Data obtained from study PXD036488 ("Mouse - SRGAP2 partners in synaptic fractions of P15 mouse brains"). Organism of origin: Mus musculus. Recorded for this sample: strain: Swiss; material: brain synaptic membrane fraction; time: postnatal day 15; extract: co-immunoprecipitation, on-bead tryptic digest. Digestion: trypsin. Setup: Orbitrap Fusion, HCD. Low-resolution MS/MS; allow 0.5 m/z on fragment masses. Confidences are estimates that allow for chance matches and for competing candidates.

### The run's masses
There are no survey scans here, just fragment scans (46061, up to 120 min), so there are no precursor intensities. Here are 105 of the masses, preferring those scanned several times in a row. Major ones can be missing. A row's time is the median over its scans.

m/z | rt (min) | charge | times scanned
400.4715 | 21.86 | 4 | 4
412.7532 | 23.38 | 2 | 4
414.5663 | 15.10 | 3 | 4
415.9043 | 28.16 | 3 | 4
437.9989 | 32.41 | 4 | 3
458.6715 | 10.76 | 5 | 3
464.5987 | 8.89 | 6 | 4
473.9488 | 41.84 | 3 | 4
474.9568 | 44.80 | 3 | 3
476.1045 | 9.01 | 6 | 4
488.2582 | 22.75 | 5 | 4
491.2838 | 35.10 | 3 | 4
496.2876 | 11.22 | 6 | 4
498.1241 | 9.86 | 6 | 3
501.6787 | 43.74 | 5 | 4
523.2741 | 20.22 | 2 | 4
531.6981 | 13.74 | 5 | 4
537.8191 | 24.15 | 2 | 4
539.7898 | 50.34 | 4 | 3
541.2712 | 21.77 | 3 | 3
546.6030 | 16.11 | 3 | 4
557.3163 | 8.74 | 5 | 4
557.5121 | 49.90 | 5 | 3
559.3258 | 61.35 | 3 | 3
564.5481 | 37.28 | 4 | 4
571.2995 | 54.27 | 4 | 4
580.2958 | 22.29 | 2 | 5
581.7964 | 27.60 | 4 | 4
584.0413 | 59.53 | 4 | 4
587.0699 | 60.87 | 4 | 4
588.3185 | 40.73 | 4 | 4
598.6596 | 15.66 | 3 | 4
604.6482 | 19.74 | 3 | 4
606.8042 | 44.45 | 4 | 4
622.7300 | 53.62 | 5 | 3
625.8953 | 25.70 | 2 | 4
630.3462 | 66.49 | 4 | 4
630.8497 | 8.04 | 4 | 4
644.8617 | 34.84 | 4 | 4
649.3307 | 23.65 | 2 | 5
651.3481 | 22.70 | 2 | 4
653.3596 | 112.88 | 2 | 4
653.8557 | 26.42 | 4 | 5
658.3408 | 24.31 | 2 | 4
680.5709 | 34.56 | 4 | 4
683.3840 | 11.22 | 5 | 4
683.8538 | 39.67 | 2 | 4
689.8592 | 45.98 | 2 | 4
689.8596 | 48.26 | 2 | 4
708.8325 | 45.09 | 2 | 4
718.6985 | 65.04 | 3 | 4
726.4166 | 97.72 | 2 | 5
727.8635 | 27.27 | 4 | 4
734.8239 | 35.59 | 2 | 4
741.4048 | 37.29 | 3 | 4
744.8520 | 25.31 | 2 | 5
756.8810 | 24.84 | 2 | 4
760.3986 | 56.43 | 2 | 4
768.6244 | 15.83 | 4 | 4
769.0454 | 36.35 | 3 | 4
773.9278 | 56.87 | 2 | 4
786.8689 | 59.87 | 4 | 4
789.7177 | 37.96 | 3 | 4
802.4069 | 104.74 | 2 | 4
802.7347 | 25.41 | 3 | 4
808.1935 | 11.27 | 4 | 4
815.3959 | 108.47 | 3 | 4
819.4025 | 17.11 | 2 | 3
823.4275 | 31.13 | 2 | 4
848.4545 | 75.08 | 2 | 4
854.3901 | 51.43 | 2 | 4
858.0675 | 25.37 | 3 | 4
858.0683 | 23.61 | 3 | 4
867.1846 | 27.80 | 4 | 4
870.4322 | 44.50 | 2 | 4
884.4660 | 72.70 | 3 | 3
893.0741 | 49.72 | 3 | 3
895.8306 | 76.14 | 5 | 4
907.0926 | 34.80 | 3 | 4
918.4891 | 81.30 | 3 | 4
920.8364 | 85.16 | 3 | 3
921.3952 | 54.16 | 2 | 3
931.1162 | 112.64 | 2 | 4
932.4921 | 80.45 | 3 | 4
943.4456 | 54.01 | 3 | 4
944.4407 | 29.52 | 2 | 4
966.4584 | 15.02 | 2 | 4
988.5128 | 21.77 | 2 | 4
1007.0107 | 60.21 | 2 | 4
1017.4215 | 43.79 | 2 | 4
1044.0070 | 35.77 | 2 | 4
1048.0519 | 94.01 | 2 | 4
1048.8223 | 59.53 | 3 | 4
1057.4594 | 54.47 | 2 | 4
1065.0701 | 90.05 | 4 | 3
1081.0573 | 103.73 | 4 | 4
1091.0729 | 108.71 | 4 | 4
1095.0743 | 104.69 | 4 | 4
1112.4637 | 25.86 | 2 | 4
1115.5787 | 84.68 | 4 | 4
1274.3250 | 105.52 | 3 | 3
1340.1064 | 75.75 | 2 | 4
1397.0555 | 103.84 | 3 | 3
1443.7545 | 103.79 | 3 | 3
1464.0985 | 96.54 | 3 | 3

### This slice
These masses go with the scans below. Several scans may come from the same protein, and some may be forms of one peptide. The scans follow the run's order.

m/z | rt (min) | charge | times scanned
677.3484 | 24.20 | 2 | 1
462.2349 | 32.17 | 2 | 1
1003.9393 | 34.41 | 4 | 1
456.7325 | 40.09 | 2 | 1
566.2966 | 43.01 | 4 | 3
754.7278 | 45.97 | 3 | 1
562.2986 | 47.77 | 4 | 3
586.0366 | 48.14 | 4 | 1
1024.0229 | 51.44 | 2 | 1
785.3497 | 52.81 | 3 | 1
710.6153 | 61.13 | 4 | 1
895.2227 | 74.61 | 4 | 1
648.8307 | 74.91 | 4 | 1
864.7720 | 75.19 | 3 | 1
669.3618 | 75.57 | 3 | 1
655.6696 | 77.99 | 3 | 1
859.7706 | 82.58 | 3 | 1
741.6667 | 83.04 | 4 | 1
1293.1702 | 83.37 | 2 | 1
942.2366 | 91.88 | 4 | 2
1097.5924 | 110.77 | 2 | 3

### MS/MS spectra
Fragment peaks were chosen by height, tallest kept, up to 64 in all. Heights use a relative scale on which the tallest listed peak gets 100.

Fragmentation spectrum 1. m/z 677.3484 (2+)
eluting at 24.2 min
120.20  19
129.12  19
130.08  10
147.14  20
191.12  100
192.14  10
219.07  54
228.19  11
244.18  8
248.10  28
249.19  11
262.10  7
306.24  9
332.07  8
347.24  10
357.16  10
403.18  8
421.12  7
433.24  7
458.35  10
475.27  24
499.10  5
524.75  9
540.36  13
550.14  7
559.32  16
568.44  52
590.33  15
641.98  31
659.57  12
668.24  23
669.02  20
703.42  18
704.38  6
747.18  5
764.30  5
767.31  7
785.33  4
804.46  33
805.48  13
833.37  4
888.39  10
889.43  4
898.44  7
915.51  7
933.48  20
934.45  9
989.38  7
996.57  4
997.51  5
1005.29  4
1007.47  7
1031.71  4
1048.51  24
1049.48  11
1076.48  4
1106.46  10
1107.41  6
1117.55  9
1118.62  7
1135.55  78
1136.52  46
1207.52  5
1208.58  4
Ions assigned:
ion	m/z
y1 +K	147.14
y2 +T	248.10
y3 +V	347.24
y4 +K	475.27
y5 +D	590.33
y6 +L	703.42
y7 +T	804.46
y8 +E	933.48
y9 +D	1048.51
y9^2	524.75
y10 +S	1135.55
y10^2	568.44
y11^2 +F	641.98
b2 +AF	219.07
b3 +S	306.24
b4 +D	421.12
b5 +E	550.14
b7 +TL	764.30
b9 +DK	1007.47
b10 +V	1106.46
b11 +T	1207.52
y1-H2O	129.12
y8-H2O	915.51
y10-H2O	1117.55
y10-H2O^2	559.32
b9-H2O	989.38
a2	191.12
b4-H2O or y7^2	403.18
y4-NH3 or y8-H2O^2	458.35
prec-H2O^2	668.24
imm. F	120.20
y6 13C	704.38
y7 13C	805.48
y8 13C	934.45
y9 13C	1049.48
b10 13C	1107.41
y10 13C	1136.52
b11 13C	1208.58
Ranking:
  AFSDETLDKVTK 99%
Source protein: Spondin-1 (Spon1, Q8VCC9)

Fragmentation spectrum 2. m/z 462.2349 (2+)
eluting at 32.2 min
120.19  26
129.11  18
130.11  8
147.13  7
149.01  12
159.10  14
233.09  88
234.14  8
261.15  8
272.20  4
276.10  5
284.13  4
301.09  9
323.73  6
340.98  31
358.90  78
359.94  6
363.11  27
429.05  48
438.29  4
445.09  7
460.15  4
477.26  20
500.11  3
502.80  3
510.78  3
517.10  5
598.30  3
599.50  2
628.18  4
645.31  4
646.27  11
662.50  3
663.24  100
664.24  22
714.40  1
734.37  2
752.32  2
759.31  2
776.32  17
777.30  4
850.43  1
Ions assigned:
ion	m/z
y1 +K	147.13
y2 +E	276.10
y3 +S	363.11
y4 +N	477.26
y5 +W	663.24
y6 +I	776.32
b2 +FI	261.15
b6	777.30
y1-H2O	129.11
y4-NH3	460.15
y5-H2O	645.31
y5-NH3	646.27
b3-H2O	429.05
a2	233.09
imm. W	159.10
y5 13C	664.24
Ranking:
  FIWNSEK 98%
Source protein: Sodium/potassium-transporting ATPase subunit beta-1 (Atp1b1, P14094)

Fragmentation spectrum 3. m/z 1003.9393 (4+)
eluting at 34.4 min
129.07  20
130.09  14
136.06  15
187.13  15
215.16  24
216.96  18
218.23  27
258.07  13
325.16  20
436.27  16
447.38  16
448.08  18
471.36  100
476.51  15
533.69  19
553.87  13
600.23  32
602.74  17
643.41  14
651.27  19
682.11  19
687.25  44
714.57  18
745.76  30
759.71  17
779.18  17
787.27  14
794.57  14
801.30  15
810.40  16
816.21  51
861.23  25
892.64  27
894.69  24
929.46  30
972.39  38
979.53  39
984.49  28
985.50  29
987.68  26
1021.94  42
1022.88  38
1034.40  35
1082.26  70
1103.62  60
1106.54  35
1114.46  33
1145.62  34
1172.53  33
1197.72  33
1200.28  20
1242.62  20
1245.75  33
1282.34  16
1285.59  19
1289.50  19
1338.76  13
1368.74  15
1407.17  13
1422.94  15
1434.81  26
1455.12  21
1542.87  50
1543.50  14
Ions assigned:
ion	m/z
y2 +AK	218.23
y7	687.25
y8 +E	816.21
y9 +L	929.46
y14^2	787.27
y18^2	1021.94
y19^2 +Y	1103.62
y21^2 +TS	1197.72
b2 +TL	215.16
b13^2	745.76
b14^2 +E	810.40
b15^2 +T	861.23
b18^2 +SYP	1034.40
b26^2	1542.87
y1-H2O	129.07
b3-H2O	325.16
a2	187.13
y5 or b4	471.36
y6 or b5	600.23
a6 or y17-H2O^3	643.41
imm. Y	136.06
Ranking:
  TLQKEADEEDSDEETSYPERSEQEEELESEPGVAK 99%
Source protein: Mitochondrial transcription rescue factor 1 (Mtres1, Q9CQF4)

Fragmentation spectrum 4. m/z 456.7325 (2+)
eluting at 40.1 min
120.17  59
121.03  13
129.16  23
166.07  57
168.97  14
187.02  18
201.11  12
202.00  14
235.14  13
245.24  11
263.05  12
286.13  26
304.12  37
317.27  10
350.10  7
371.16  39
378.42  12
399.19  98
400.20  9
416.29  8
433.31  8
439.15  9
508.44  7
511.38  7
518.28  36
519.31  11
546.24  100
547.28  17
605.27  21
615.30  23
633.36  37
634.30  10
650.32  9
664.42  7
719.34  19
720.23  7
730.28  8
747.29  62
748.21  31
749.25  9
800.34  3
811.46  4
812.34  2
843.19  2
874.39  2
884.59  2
Ions assigned:
ion	m/z
y1 +F	166.07
b2 +RE	286.13
b3 +I	399.19
b4 +F	546.24
b5 +S	633.36
b5^2	317.27
b6 +N	747.29
y2-NH3	263.05
y3-NH3	350.10
b5-H2O	615.30
b6-NH3	730.28
a1	129.16
a3	371.16
a5	605.27
a6	719.34
imm. F	120.17
b3 13C	400.20
b4 13C	547.28
b5 13C	634.30
b6 13C	748.21
Ranking:
  REIFSNF 98%
Source protein: Na(+)/H(+) exchange regulatory cofactor NHE-RF2 (Nherf2, Q9JHL1)

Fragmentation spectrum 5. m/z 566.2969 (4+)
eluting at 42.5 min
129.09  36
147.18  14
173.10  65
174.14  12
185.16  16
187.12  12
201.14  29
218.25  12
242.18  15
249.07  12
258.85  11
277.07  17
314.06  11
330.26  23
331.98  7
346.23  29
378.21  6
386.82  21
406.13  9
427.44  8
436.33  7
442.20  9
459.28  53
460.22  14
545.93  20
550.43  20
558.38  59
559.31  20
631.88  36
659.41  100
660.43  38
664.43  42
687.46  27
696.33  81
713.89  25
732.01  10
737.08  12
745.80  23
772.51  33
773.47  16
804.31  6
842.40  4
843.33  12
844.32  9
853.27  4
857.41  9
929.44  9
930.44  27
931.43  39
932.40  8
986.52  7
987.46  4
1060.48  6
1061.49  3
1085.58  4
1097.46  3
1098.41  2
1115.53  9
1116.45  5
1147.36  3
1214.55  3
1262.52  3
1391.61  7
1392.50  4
Ions assigned:
ion	m/z
y1 +K	147.18
y2 +A	218.25
y3 +K	346.23
y4 +I	459.28
y5 +V	558.38
y6 +T	659.41
y6^2	330.26
y7 +L	772.51
y7^2	386.82
y8^2 +V	436.33
y10 +DE	1115.53
y16^2	929.44
b2 +M[Oxidation]E	277.07
b3 +E	406.13
b6 +EIR	804.31
b7 +Q	932.40
b8 +Q	1060.48
b9 +S	1147.36
b10 +D	1262.52
b10^2	631.88
b11 +E	1391.61
b11^2	696.33
b12^2 +V	745.80
y1-H2O	129.09
y2-NH3	201.14
y4-NH3	442.20
b11-H2O^2	687.46
b12-H2O^2	737.08
a2	249.07
a3	378.21
y4 13C	460.22
y5 13C	559.31
y6 13C	660.43
y7 13C	773.47
b8 13C	1061.49
y10 13C	1116.45
b11 13C	1392.50
Ranking:
  M[Oxidation]EEEIRQQSDEVLTVIKAK 99%
Source protein: Spondin-1 (Spon1, Q8VCC9)

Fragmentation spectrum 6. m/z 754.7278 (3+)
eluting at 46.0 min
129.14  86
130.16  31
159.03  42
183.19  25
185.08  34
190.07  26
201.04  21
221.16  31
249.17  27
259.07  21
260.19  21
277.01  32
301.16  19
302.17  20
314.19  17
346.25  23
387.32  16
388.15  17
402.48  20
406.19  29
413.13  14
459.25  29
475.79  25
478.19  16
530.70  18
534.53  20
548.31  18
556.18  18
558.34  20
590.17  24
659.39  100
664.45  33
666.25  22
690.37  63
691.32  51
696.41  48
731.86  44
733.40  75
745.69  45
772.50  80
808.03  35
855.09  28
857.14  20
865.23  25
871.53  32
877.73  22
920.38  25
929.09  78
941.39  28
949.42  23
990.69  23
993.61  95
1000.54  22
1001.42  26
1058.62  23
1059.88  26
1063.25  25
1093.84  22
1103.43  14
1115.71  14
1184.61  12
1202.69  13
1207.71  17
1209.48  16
Same neutral mass as scan 5, at another charge, but 3 min later. Recurring here: that scan's b12^2, y3, y4, y5, y6, y7, y10 and y16^2.
Ions assigned:
ion	m/z
y3 +KAK	346.25
y4 +I	459.25
y5 +V	558.34
y6 +T	659.39
y7 +L	772.50
y8 +V	871.53
y9 +E	1000.54
y10 +D	1115.71
y11 +S	1202.69
y12^2 +Q	666.25
y14^2 +RQ	808.03
y16^2 +EI	929.09
y17^2 +E	993.61
b2 +M[Oxidation]E	277.01
b3 +E	406.19
b8^2	530.70
b11^2 +SDE	696.41
b12^2 +V	745.69
b18^2	1058.62
y1-H2O	129.14
y2-NH3	201.04
y11-H2O	1184.61
b2-H2O	259.07
b3-H2O	388.15
Ranking:
  M[Oxidation]EEEIRQQSDEVLTVIKAK 99%
Source protein: Spondin-1 (Spon1, Q8VCC9)

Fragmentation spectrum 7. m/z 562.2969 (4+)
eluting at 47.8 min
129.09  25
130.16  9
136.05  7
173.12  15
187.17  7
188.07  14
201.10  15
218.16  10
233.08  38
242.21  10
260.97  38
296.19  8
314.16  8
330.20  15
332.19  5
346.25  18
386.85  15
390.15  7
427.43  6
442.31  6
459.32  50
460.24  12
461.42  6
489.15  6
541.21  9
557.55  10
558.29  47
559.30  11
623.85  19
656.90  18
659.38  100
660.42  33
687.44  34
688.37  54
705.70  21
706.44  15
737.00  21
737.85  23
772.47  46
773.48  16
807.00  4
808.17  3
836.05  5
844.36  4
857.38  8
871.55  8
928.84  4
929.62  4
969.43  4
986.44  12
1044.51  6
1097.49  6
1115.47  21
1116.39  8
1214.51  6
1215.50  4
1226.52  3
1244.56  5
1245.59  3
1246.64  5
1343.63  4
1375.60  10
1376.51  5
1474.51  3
Relative to scan 5, the neutral mass is about 16.00 Da lighter. Shared peaks include scan 5's y2, y3, y4, y6, y6^2, y7, y7^2 and y10. Shifted by that mass, divided by the ion's charge: scan 5's b2 to 260.97, b3 to 390.15, b8 to 1044.51, b10 to 1246.64, b10^2 to 623.85.
Ions assigned:
ion	m/z
y2 +AK	218.16
y3 +K	346.25
y4 +I	459.32
y6 +TV	659.38
y6^2	330.20
y7 +L	772.47
y7^2	386.85
y8 +V	871.55
y10 +DE	1115.47
y16^2	928.84
y18^3 +EE	705.70
b2 +ME	260.97
b3 +E	390.15
b8	1044.51
b10 +SD	1246.64
b10^2	623.85
b11 +E	1375.60
b11^2	688.37
b12 +V	1474.51
b12^2	737.85
y1-H2O	129.09
y2-NH3	201.10
y4-NH3	442.31
y5-NH3	541.21
b14-H2O^2	836.05
a2	233.08
y5 or y10^2	558.29
y12-H2O^2 or y17-H2O^3	656.90
y4 13C	460.24
y6 13C	660.42
y7 13C	773.48
y10 13C	1116.39
b11 13C	1376.51
Ranking:
  MEEEIRQQSDEVLTVIKAK 99%
Source protein: Spondin-1 (Spon1, Q8VCC9)

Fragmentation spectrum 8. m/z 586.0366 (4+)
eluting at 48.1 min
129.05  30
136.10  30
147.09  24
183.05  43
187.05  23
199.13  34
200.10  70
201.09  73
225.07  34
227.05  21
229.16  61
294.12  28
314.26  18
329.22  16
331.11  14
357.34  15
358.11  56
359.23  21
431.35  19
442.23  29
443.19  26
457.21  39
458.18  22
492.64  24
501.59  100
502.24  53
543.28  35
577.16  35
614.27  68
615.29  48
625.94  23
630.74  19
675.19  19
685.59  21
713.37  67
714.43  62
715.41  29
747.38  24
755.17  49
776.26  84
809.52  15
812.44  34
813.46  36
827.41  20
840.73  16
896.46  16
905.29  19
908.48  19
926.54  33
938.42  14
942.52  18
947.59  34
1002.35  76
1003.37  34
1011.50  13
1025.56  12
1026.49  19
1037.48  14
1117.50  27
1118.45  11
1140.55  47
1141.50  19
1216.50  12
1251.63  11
Ions assigned:
ion	m/z
y1 +K	147.09
y2 +F	294.12
y3 +H	431.35
y5 +DE	675.19
y6 +T	776.26
y7 +E	905.29
y8 +P	1002.35
y9 +D	1117.50
y10 +V	1216.50
b2 +AQ	200.10
b8^2	457.21
b9 +L	1026.49
y1-H2O	129.05
y8 13C	1003.37
y9 13C	1118.45
Ranking:
  AQEDEARLLVVDPETDEHFK 99%
Source protein: Na(+)/H(+) exchange regulatory cofactor NHE-RF2 (Nherf2, Q9JHL1)

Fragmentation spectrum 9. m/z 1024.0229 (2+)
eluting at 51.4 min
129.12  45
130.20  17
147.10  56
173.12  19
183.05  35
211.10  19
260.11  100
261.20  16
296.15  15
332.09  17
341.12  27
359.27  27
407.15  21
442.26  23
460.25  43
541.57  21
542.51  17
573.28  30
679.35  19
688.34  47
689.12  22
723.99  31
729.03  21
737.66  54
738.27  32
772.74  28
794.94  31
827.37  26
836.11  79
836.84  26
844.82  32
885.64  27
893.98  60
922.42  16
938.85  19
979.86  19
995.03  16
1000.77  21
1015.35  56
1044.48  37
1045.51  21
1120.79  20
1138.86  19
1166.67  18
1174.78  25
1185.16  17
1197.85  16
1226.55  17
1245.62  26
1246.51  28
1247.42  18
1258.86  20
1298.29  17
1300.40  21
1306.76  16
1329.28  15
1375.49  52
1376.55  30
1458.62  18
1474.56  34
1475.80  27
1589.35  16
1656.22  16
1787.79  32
Against scan 7, this peptide measures about 199.13 Da lighter. Recurring here: scan 7's b8, b10, b11, b11^2, b12 and b12^2. Shifted by that mass: that scan's y3 to 147.10 (y1 here), y4 to 260.11 (y2 here), y6 to 460.25 (y4 here), y7 to 573.28 (y5 here).
Ions assigned:
ion	m/z
y1 +K	147.10
y2 +I	260.11
y3 +V	359.27
y4 +T	460.25
y5 +L	573.28
y15^2	893.98
b8	1044.48
b10 +SD	1246.51
b11 +E	1375.49
b11^2	688.34
b12 +V	1474.56
b12^2	738.27
b14^2 +LT	844.82
b15 +V	1787.79
y1-H2O	129.12
y3-H2O	341.12
y4-H2O	442.26
prec-H2O^2	1015.35
b8 13C	1045.51
b10 13C	1247.42
b11 13C	1376.55
Ranking:
  MEEEIRQQSDEVLTVIK 99%
Source protein: Spondin-1 (Spon1, Q8VCC9)

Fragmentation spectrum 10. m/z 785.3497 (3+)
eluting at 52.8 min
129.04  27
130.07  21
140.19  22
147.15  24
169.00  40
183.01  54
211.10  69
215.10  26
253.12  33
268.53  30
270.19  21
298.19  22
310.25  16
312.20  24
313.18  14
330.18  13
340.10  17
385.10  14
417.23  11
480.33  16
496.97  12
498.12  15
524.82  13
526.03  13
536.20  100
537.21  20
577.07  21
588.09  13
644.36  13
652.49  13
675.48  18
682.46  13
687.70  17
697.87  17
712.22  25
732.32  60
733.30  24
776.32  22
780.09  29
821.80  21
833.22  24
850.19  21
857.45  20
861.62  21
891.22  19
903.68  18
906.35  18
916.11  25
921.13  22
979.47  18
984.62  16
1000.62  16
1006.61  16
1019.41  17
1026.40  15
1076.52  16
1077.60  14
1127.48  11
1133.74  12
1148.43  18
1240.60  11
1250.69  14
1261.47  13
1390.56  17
Ions assigned:
ion	m/z
y2 +PH	253.12
y5 +PVS	536.20
y5^2	268.53
y7 +PV	732.32
y8 +T	833.22
y8^2	417.23
b5	498.12
b12	1261.47
b13 +E	1390.56
a2	215.10
a3	312.20
y3 or b3	340.10
y5 13C	537.21
y7 13C	733.30
Ranking:
  LEPASESSDTDEEMTPVPVSPH 90%
Source protein: Translation machinery-associated protein 16 (Tma16, Q9CR02)

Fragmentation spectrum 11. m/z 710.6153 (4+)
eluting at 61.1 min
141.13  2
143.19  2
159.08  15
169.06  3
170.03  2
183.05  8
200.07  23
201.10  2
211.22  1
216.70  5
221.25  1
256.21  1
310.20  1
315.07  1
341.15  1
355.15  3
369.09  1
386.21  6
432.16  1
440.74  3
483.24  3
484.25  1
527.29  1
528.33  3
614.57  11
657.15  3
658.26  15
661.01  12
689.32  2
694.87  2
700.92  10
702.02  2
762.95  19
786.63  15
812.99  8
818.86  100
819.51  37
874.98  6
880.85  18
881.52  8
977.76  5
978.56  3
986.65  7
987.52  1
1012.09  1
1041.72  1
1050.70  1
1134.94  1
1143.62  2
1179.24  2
Ions assigned:
ion	m/z
y3^2 +RTR	216.70
y7^2	440.74
y18^2	986.65
y18^3	658.26
y19^3 +Q	700.92
y20^3 +W	762.95
y21^3 +A	786.63
y22^3 +P	818.86
b2 +AQ	200.07
b3 +W	386.21
b4 +P	483.24
y18-H2O^2	977.76
b2-NH3	183.05
b16^2 or y23^3	880.85
imm. W	159.08
b4 13C	484.25
Ranking:
  AQWPAWQPVNVRAAPSAEFSVDRTR 90%
Source protein: Spondin-1 (Spon1, Q8VCC9)

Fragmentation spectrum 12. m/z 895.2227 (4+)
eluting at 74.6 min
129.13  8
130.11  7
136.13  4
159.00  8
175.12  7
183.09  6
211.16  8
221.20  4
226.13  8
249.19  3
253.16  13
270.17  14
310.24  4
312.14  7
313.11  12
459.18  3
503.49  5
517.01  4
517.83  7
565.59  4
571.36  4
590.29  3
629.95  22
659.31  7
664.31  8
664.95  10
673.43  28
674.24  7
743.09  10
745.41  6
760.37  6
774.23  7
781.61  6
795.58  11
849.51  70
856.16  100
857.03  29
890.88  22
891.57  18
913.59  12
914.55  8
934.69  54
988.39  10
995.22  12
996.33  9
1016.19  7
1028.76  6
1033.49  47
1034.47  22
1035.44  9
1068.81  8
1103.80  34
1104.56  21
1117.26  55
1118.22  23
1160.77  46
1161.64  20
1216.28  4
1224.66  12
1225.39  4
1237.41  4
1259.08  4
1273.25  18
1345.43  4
Ions assigned:
ion	m/z
y1 +R	175.12
y14^2	743.09
y16^2 +PE	856.16
y17^2 +D	913.59
y18^2 +Y	995.22
y19^2 +F	1068.81
y20^2 +P	1117.26
y21^2 +S	1160.77
y21^3	774.23
y22^2 +Q	1224.66
y23^2 +P	1273.25
y23^3	849.51
y30^3	1103.80
b2 +IR	270.17
b7	781.61
b9 +DH	1033.49
b11^2 +PQ	629.95
b12^2 +S	673.43
b14^2 +PF	795.58
b16^2 +YD	934.69
b2-NH3	253.16
prec-H2O^4	890.88
imm. Y	136.13
b9 13C	1034.47
Ranking:
  IRPLTSLDHPQSPFYDPEGGSITQVARVVIER 90%
Source protein: Spondin-1 (Spon1, Q8VCC9)

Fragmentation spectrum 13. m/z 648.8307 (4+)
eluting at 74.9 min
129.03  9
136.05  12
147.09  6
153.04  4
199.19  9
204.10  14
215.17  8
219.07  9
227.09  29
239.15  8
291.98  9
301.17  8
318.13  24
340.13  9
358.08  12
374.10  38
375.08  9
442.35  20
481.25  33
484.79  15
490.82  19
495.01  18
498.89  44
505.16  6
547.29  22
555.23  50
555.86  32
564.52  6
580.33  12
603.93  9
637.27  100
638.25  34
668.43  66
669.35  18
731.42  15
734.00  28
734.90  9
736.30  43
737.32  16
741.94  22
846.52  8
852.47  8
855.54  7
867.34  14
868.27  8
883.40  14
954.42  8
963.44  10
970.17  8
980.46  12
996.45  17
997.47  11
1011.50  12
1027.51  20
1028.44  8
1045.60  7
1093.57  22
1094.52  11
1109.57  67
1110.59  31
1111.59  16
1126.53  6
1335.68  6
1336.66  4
Ions assigned:
ion	m/z
y1 +K	147.09
y2 +G	204.10
y3 +N	318.13
y4 +Y	481.25
y5 +V	580.33
y6 +G	637.27
y7 +V	736.30
y8 +M	867.34
y9 +S	954.42
y10 +G	1011.50
y11^2 +V	555.86
y16^2	855.54
b2 +TH	239.15
b7	883.40
b7^2	442.35
b8 +I	996.45
b8^2	498.89
b9 +L	1109.57
b9^2	555.23
b10^2 +P	603.93
b11 +E	1335.68
b11^2	668.43
b12^2 +M[Oxidation]	741.94
b12^3	495.01
y1-H2O	129.03
y3-NH3	301.17
y16-H2O^2	846.52
imm. Y	136.05
y6 13C	638.25
y7 13C	737.32
y8 13C	868.27
b8 13C	997.47
b11 13C	1336.66
Ranking:
  THLRDM[Oxidation]IILPEM[Oxidation]VGSMVGVYNGK 90%
  THLRDM[Oxidation]IILPEMVGSM[Oxidation]VGVYNGK 5%
Source protein: Small ribosomal subunit protein uS19 (Rps15, P62843)

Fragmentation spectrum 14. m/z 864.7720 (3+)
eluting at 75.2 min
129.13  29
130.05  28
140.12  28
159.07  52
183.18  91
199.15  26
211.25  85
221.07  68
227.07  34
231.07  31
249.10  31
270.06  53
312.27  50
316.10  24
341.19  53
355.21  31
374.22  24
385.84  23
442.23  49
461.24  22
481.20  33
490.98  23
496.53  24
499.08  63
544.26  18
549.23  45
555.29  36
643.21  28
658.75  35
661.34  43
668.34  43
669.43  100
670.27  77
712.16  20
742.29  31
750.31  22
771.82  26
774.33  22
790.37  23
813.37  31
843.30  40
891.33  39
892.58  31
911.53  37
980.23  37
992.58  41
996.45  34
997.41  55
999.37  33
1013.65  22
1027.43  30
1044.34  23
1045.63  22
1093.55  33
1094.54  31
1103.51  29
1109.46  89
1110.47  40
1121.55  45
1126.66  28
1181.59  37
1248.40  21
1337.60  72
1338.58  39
The same neutral mass as scan 13, at another charge and at about the same time. A modification may sit on another residue here, which would move the fragments between the two sites. Shared peaks include that scan's b8, b8^2, b11^2 and y4.
Ions assigned:
ion	m/z
y4	481.20
y10	1027.43
y11 +V	1126.66
y14^2 +PEM	742.29
y20^2	1121.55
b5^2	312.27
b6^2 +M[Oxidation]	385.84
b8 +II	996.45
b8^2	499.08
b11^2 +LPE	668.34
y1-H2O	129.13
b13-H2O^2	774.33
a2	211.25
b7^2 or y8^2	442.23
y15-NH3^2 or y15-H2O^2	790.37
Ranking:
  THLRDM[Oxidation]IILPEMVGSM[Oxidation]VGVYNGK 85%
Source protein: Small ribosomal subunit protein uS19 (Rps15, P62843)

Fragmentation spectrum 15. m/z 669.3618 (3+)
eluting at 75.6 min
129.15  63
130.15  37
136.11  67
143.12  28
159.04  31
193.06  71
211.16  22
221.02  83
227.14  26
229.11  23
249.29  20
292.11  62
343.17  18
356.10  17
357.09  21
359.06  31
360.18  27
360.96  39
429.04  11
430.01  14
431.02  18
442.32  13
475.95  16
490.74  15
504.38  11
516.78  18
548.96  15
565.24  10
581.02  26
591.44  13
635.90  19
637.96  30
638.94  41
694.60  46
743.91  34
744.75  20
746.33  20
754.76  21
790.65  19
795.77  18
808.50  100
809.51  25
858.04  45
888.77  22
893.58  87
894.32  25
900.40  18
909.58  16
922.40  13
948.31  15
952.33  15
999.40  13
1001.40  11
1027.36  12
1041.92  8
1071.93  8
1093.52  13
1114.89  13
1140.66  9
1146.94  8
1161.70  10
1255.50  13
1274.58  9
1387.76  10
Ions assigned:
ion	m/z
y3 +LTK	360.96
y8^2	516.78
y9 +E	1161.70
y10 +L	1274.58
y10^2	637.96
y11 +L	1387.76
y11^2	694.60
y12^2 +V	743.91
y13^2 +E	808.50
y14^2 +V	858.04
y15^2 +A	893.58
b2 +GY	221.02
b3 +A	292.11
y1-H2O	129.15
y3-H2O	343.17
a2	193.06
imm. Y	136.11
imm. W	159.04
Ranking:
  GYAVEVLLEQNRSWLTK 99%
Source protein: Constitutive coactivator of peroxisome proliferator-activated receptor gamma (Fam120b, Q6RI63)

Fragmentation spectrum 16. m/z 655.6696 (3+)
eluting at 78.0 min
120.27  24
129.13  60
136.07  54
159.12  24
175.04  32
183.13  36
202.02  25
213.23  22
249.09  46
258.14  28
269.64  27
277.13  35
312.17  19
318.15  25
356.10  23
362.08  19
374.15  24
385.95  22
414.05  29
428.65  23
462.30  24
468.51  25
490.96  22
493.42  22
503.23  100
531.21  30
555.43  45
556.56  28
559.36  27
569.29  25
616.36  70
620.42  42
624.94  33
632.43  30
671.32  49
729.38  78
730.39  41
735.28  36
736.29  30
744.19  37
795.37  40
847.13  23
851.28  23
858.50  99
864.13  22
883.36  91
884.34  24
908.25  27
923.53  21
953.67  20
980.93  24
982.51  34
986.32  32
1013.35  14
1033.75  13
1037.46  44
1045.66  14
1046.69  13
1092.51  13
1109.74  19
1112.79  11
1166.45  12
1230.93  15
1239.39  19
Ions assigned: nothing assigned
Ranking: not identified

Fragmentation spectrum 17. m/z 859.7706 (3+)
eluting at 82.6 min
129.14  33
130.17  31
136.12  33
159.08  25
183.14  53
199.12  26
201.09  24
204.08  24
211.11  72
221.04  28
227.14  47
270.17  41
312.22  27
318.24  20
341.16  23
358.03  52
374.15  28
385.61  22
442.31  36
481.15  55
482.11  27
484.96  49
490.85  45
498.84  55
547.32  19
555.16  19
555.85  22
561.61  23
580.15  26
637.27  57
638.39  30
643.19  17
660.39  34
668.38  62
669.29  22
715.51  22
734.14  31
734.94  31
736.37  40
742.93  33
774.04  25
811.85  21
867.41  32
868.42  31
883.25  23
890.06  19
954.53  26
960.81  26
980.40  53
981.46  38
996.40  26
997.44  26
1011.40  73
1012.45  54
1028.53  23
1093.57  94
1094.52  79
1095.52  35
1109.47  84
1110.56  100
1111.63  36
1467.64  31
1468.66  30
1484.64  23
Ions assigned:
ion	m/z
y2 +GK	204.08
y3 +N	318.24
y4 +Y	481.15
y5 +V	580.15
y6 +G	637.27
y7 +V	736.37
y8 +M	867.41
y9 +S	954.53
y10 +G	1011.40
y11 +V	1110.56
y11^2	555.85
y14 +PEM	1467.64
b5^2	312.22
b6^2 +M[Oxidation]	385.61
b7 +I	883.25
b7^2	442.31
b8 +I	996.40
b8^2	498.84
b9 +L	1109.47
b9^2	555.16
b11^2 +PE	668.38
b14^2 +MVG	811.85
y1-H2O	129.14
b2-H2O	221.04
a2	211.11
b12^2 or y14^2	734.14
imm. Y	136.12
y6 13C	638.39
y10 13C	1012.45
y11 13C	1111.63
y14 13C	1468.66
Ranking:
  THLRDM[Oxidation]IILPEMVGSMVGVYNGK selected as M+1 85%
Source protein: Small ribosomal subunit protein uS19 (Rps15, P62843)

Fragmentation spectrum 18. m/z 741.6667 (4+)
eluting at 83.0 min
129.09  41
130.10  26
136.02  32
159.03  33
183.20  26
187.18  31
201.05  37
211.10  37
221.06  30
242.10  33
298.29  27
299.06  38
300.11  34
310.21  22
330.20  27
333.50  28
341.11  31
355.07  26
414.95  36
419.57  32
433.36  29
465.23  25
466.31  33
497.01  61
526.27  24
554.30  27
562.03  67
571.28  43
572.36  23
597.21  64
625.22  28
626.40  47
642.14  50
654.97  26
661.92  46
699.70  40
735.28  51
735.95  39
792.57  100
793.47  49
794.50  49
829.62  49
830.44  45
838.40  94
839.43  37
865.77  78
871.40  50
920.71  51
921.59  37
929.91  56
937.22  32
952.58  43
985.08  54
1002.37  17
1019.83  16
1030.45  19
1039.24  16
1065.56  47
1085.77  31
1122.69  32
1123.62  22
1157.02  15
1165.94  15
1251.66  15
Ions assigned:
ion	m/z
y5	571.28
y6 +A	642.14
y8 +PV	838.40
y9 +N	952.58
y10 +L	1065.56
y12 +GE	1251.66
y12^2	626.40
y13^2 +A	661.92
y14^2 +F	735.28
y17^2 +SAL	871.40
y18^2 +V	920.71
y19^2 +E	985.08
b2 +LQ	242.10
b4^2 +AK	221.06
b6 +GV	597.21
b6^2	299.06
b11	1122.69
b11^2	562.03
b13^2 +VS	654.97
y1-H2O	129.09
y5-NH3	554.30
y6-NH3	625.22
y8 13C	839.43
b11 13C	1123.62
Ranking:
  LQAKGVPVAEEVSALFAGELNPVAPKAQK selected as M+2 99%
Source protein: AP-3 complex subunit delta-1 (Ap3d1, O54774)

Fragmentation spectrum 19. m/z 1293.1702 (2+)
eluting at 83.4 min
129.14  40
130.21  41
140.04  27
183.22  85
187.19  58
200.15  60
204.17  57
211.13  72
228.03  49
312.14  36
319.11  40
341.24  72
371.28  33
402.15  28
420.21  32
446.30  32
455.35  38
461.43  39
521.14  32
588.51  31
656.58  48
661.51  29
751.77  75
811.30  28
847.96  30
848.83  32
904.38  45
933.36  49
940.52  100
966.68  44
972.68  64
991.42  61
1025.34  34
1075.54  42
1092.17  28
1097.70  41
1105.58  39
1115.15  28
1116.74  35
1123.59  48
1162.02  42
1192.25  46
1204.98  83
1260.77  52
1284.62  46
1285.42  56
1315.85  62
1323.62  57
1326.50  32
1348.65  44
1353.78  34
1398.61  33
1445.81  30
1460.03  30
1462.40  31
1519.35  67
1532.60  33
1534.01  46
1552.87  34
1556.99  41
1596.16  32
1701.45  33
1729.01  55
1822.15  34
Ions assigned:
ion	m/z
y2 +GK	204.17
y3 +D	319.11
y4 +T	420.21
y5 +T	521.14
y10	904.38
y11 +S	991.42
y16	1532.60
b2 +NI	228.03
b3 +L	341.24
b4 +N	455.35
b8	940.52
y1-H2O	129.14
y4-H2O	402.15
b2-NH3	211.13
a2	200.15
Ranking:
  NILNIEKDLGELELSGPTGATTDGK 90%
Source protein: Translation machinery-associated protein 16 (Tma16, Q9CR02)

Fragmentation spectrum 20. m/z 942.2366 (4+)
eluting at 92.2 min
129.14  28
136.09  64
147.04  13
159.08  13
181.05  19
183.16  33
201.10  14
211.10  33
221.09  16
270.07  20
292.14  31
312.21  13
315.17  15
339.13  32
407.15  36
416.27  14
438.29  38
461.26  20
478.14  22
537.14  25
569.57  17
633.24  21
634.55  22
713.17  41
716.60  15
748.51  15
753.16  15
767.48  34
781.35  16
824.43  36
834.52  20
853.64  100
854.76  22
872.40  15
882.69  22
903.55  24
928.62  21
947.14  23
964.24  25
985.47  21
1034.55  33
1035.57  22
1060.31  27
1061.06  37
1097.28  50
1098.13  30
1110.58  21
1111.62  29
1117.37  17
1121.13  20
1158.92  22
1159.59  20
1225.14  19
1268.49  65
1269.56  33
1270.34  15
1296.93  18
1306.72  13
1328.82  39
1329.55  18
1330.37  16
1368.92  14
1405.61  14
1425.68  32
Ions assigned:
ion	m/z
y1 +K	147.04
y4 +QYV	537.14
y11	1268.49
y13^2 +KV	748.51
y15^2 +PL	853.64
y20^2	1117.37
y24^2	1328.82
y30^3	1097.28
b2 +YQ	292.14
b3 +D	407.15
b4 +A	478.14
b10	1110.58
b12 +PV	1306.72
b13 +V	1405.61
b14^2 +Q	767.48
b15^2 +I	824.43
b26^3	928.62
y1-H2O	129.14
imm. Y	136.09
y11 13C	1269.56
Ranking:
  YQDAPGVEHIPVVQIDLSVPLKVPGMPM[Oxidation]SDQYVK 50%
  YQDAPGVEHIPVVQIDLSVPLKVPGM[Oxidation]PMSDQYVK 40%
Source protein: AP-3 complex subunit delta-1 (Ap3d1, O54774)

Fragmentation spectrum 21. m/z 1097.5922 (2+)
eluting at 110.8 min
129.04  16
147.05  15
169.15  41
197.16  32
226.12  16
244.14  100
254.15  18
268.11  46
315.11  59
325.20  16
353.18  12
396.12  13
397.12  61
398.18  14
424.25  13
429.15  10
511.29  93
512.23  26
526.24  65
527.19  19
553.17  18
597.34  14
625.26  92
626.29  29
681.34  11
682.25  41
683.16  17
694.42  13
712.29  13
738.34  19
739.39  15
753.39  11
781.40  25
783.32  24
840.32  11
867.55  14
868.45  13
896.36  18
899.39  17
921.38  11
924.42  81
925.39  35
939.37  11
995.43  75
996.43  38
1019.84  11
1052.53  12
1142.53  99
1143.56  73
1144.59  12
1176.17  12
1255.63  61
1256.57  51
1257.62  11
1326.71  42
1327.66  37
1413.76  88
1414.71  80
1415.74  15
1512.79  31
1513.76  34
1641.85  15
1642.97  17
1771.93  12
Ions assigned:
ion	m/z
y1 +K	147.05
y2 +P	244.14
y3 +A	315.11
y5 +PV	511.29
y6 +N	625.26
y7 +L	738.34
y8 +E	867.55
y9 +G	924.42
y10 +A	995.43
y11 +F	1142.53
y12 +L	1255.63
y13 +A	1326.71
y14 +S	1413.76
y15 +V	1512.79
y16 +E	1641.85
b3 +GVP	254.15
b4 +V	353.18
b5 +A	424.25
b6 +E	553.17
b7 +E	682.25
b8 +V	781.40
b10 +SA	939.37
b11 +L	1052.53
b10-H2O	921.38
a4	325.20
a8	753.39
a9	840.32
a2 or y1-H2O	129.04
a3 or y2-H2O	226.12
a5 or y4-H2O	396.12
y5 13C	512.23
y6 13C	626.29
b7 13C	683.16
y9 13C	925.39
y10 13C	996.43
y11 13C	1143.56
y12 13C	1256.57
y14 13C	1414.71
y15 13C	1513.76
y16 13C	1642.97
Ranking:
  GVPVAEEVSALFAGELNPVAPK 99%
Source protein: AP-3 complex subunit delta-1 (Ap3d1, O54774)

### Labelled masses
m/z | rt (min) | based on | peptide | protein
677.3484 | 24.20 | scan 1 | AFSDETLDKVTK | Spon1
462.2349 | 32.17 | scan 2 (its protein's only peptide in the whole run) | FIWNSEK | Atp1b1 (rests on one peptide)
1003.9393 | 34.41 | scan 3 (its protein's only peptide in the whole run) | TLQKEADEEDSDEETSYPERSEQEEELESEPGVAK | Mtres1 (rests on one peptide)
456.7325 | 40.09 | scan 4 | REIFSNF | Nherf2
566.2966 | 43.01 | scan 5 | M[Oxidation]EEEIRQQSDEVLTVIKAK | Spon1
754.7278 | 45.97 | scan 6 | M[Oxidation]EEEIRQQSDEVLTVIKAK | Spon1
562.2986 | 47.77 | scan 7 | MEEEIRQQSDEVLTVIKAK | Spon1
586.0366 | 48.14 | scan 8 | AQEDEARLLVVDPETDEHFK | Nherf2
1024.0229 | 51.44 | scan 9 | MEEEIRQQSDEVLTVIK | Spon1
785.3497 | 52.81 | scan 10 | LEPASESSDTDEEMTPVPVSPH | Tma16
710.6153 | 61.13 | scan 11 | AQWPAWQPVNVRAAPSAEFSVDRTR | Spon1
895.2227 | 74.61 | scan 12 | IRPLTSLDHPQSPFYDPEGGSITQVARVVIER | Spon1
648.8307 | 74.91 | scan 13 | THLRDM[Oxidation]IILPEM[Oxidation]VGSMVGVYNGK (site uncertain) | Rps15
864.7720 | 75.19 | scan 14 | THLRDM[Oxidation]IILPEMVGSM[Oxidation]VGVYNGK | Rps15
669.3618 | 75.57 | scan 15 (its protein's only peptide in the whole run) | GYAVEVLLEQNRSWLTK | Fam120b (rests on one peptide)
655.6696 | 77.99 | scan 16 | unknown | -
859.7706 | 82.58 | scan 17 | THLRDM[Oxidation]IILPEMVGSMVGVYNGK selected as M+1 | Rps15
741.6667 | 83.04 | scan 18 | LQAKGVPVAEEVSALFAGELNPVAPKAQK selected as M+2 | Ap3d1
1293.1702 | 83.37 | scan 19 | NILNIEKDLGELELSGPTGATTDGK | Tma16
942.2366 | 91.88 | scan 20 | YQDAPGVEHIPVVQIDLSVPLKVPGMPM[Oxidation]SDQYVK (site uncertain) | Ap3d1
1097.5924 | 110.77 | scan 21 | GVPVAEEVSALFAGELNPVAPK | Ap3d1

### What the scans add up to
- Scans 1, 5, 6, 7, 9, 11 and 12: 5 peptides of Spondin-1 (Spon1, Q8VCC9). These scans cover residues 28-39, 268-311 and 376-407 of its 807 residues.
- Scans 4 and 8: 2 peptides of Na(+)/H(+) exchange regulatory cofactor NHE-RF2 (Nherf2, Q9JHL1). These scans cover residues 218-237 and 331-337 of its 337 residues.
- Scans 10 and 19: 2 peptides of Translation machinery-associated protein 16 (Tma16, Q9CR02). These scans cover residues 175-221 of its 221 residues.
- Scans 18, 20 and 21: 3 peptides of AP-3 complex subunit delta-1 (Ap3d1, O54774). These scans cover residues 585-613 and 693-726 of its 1199 residues.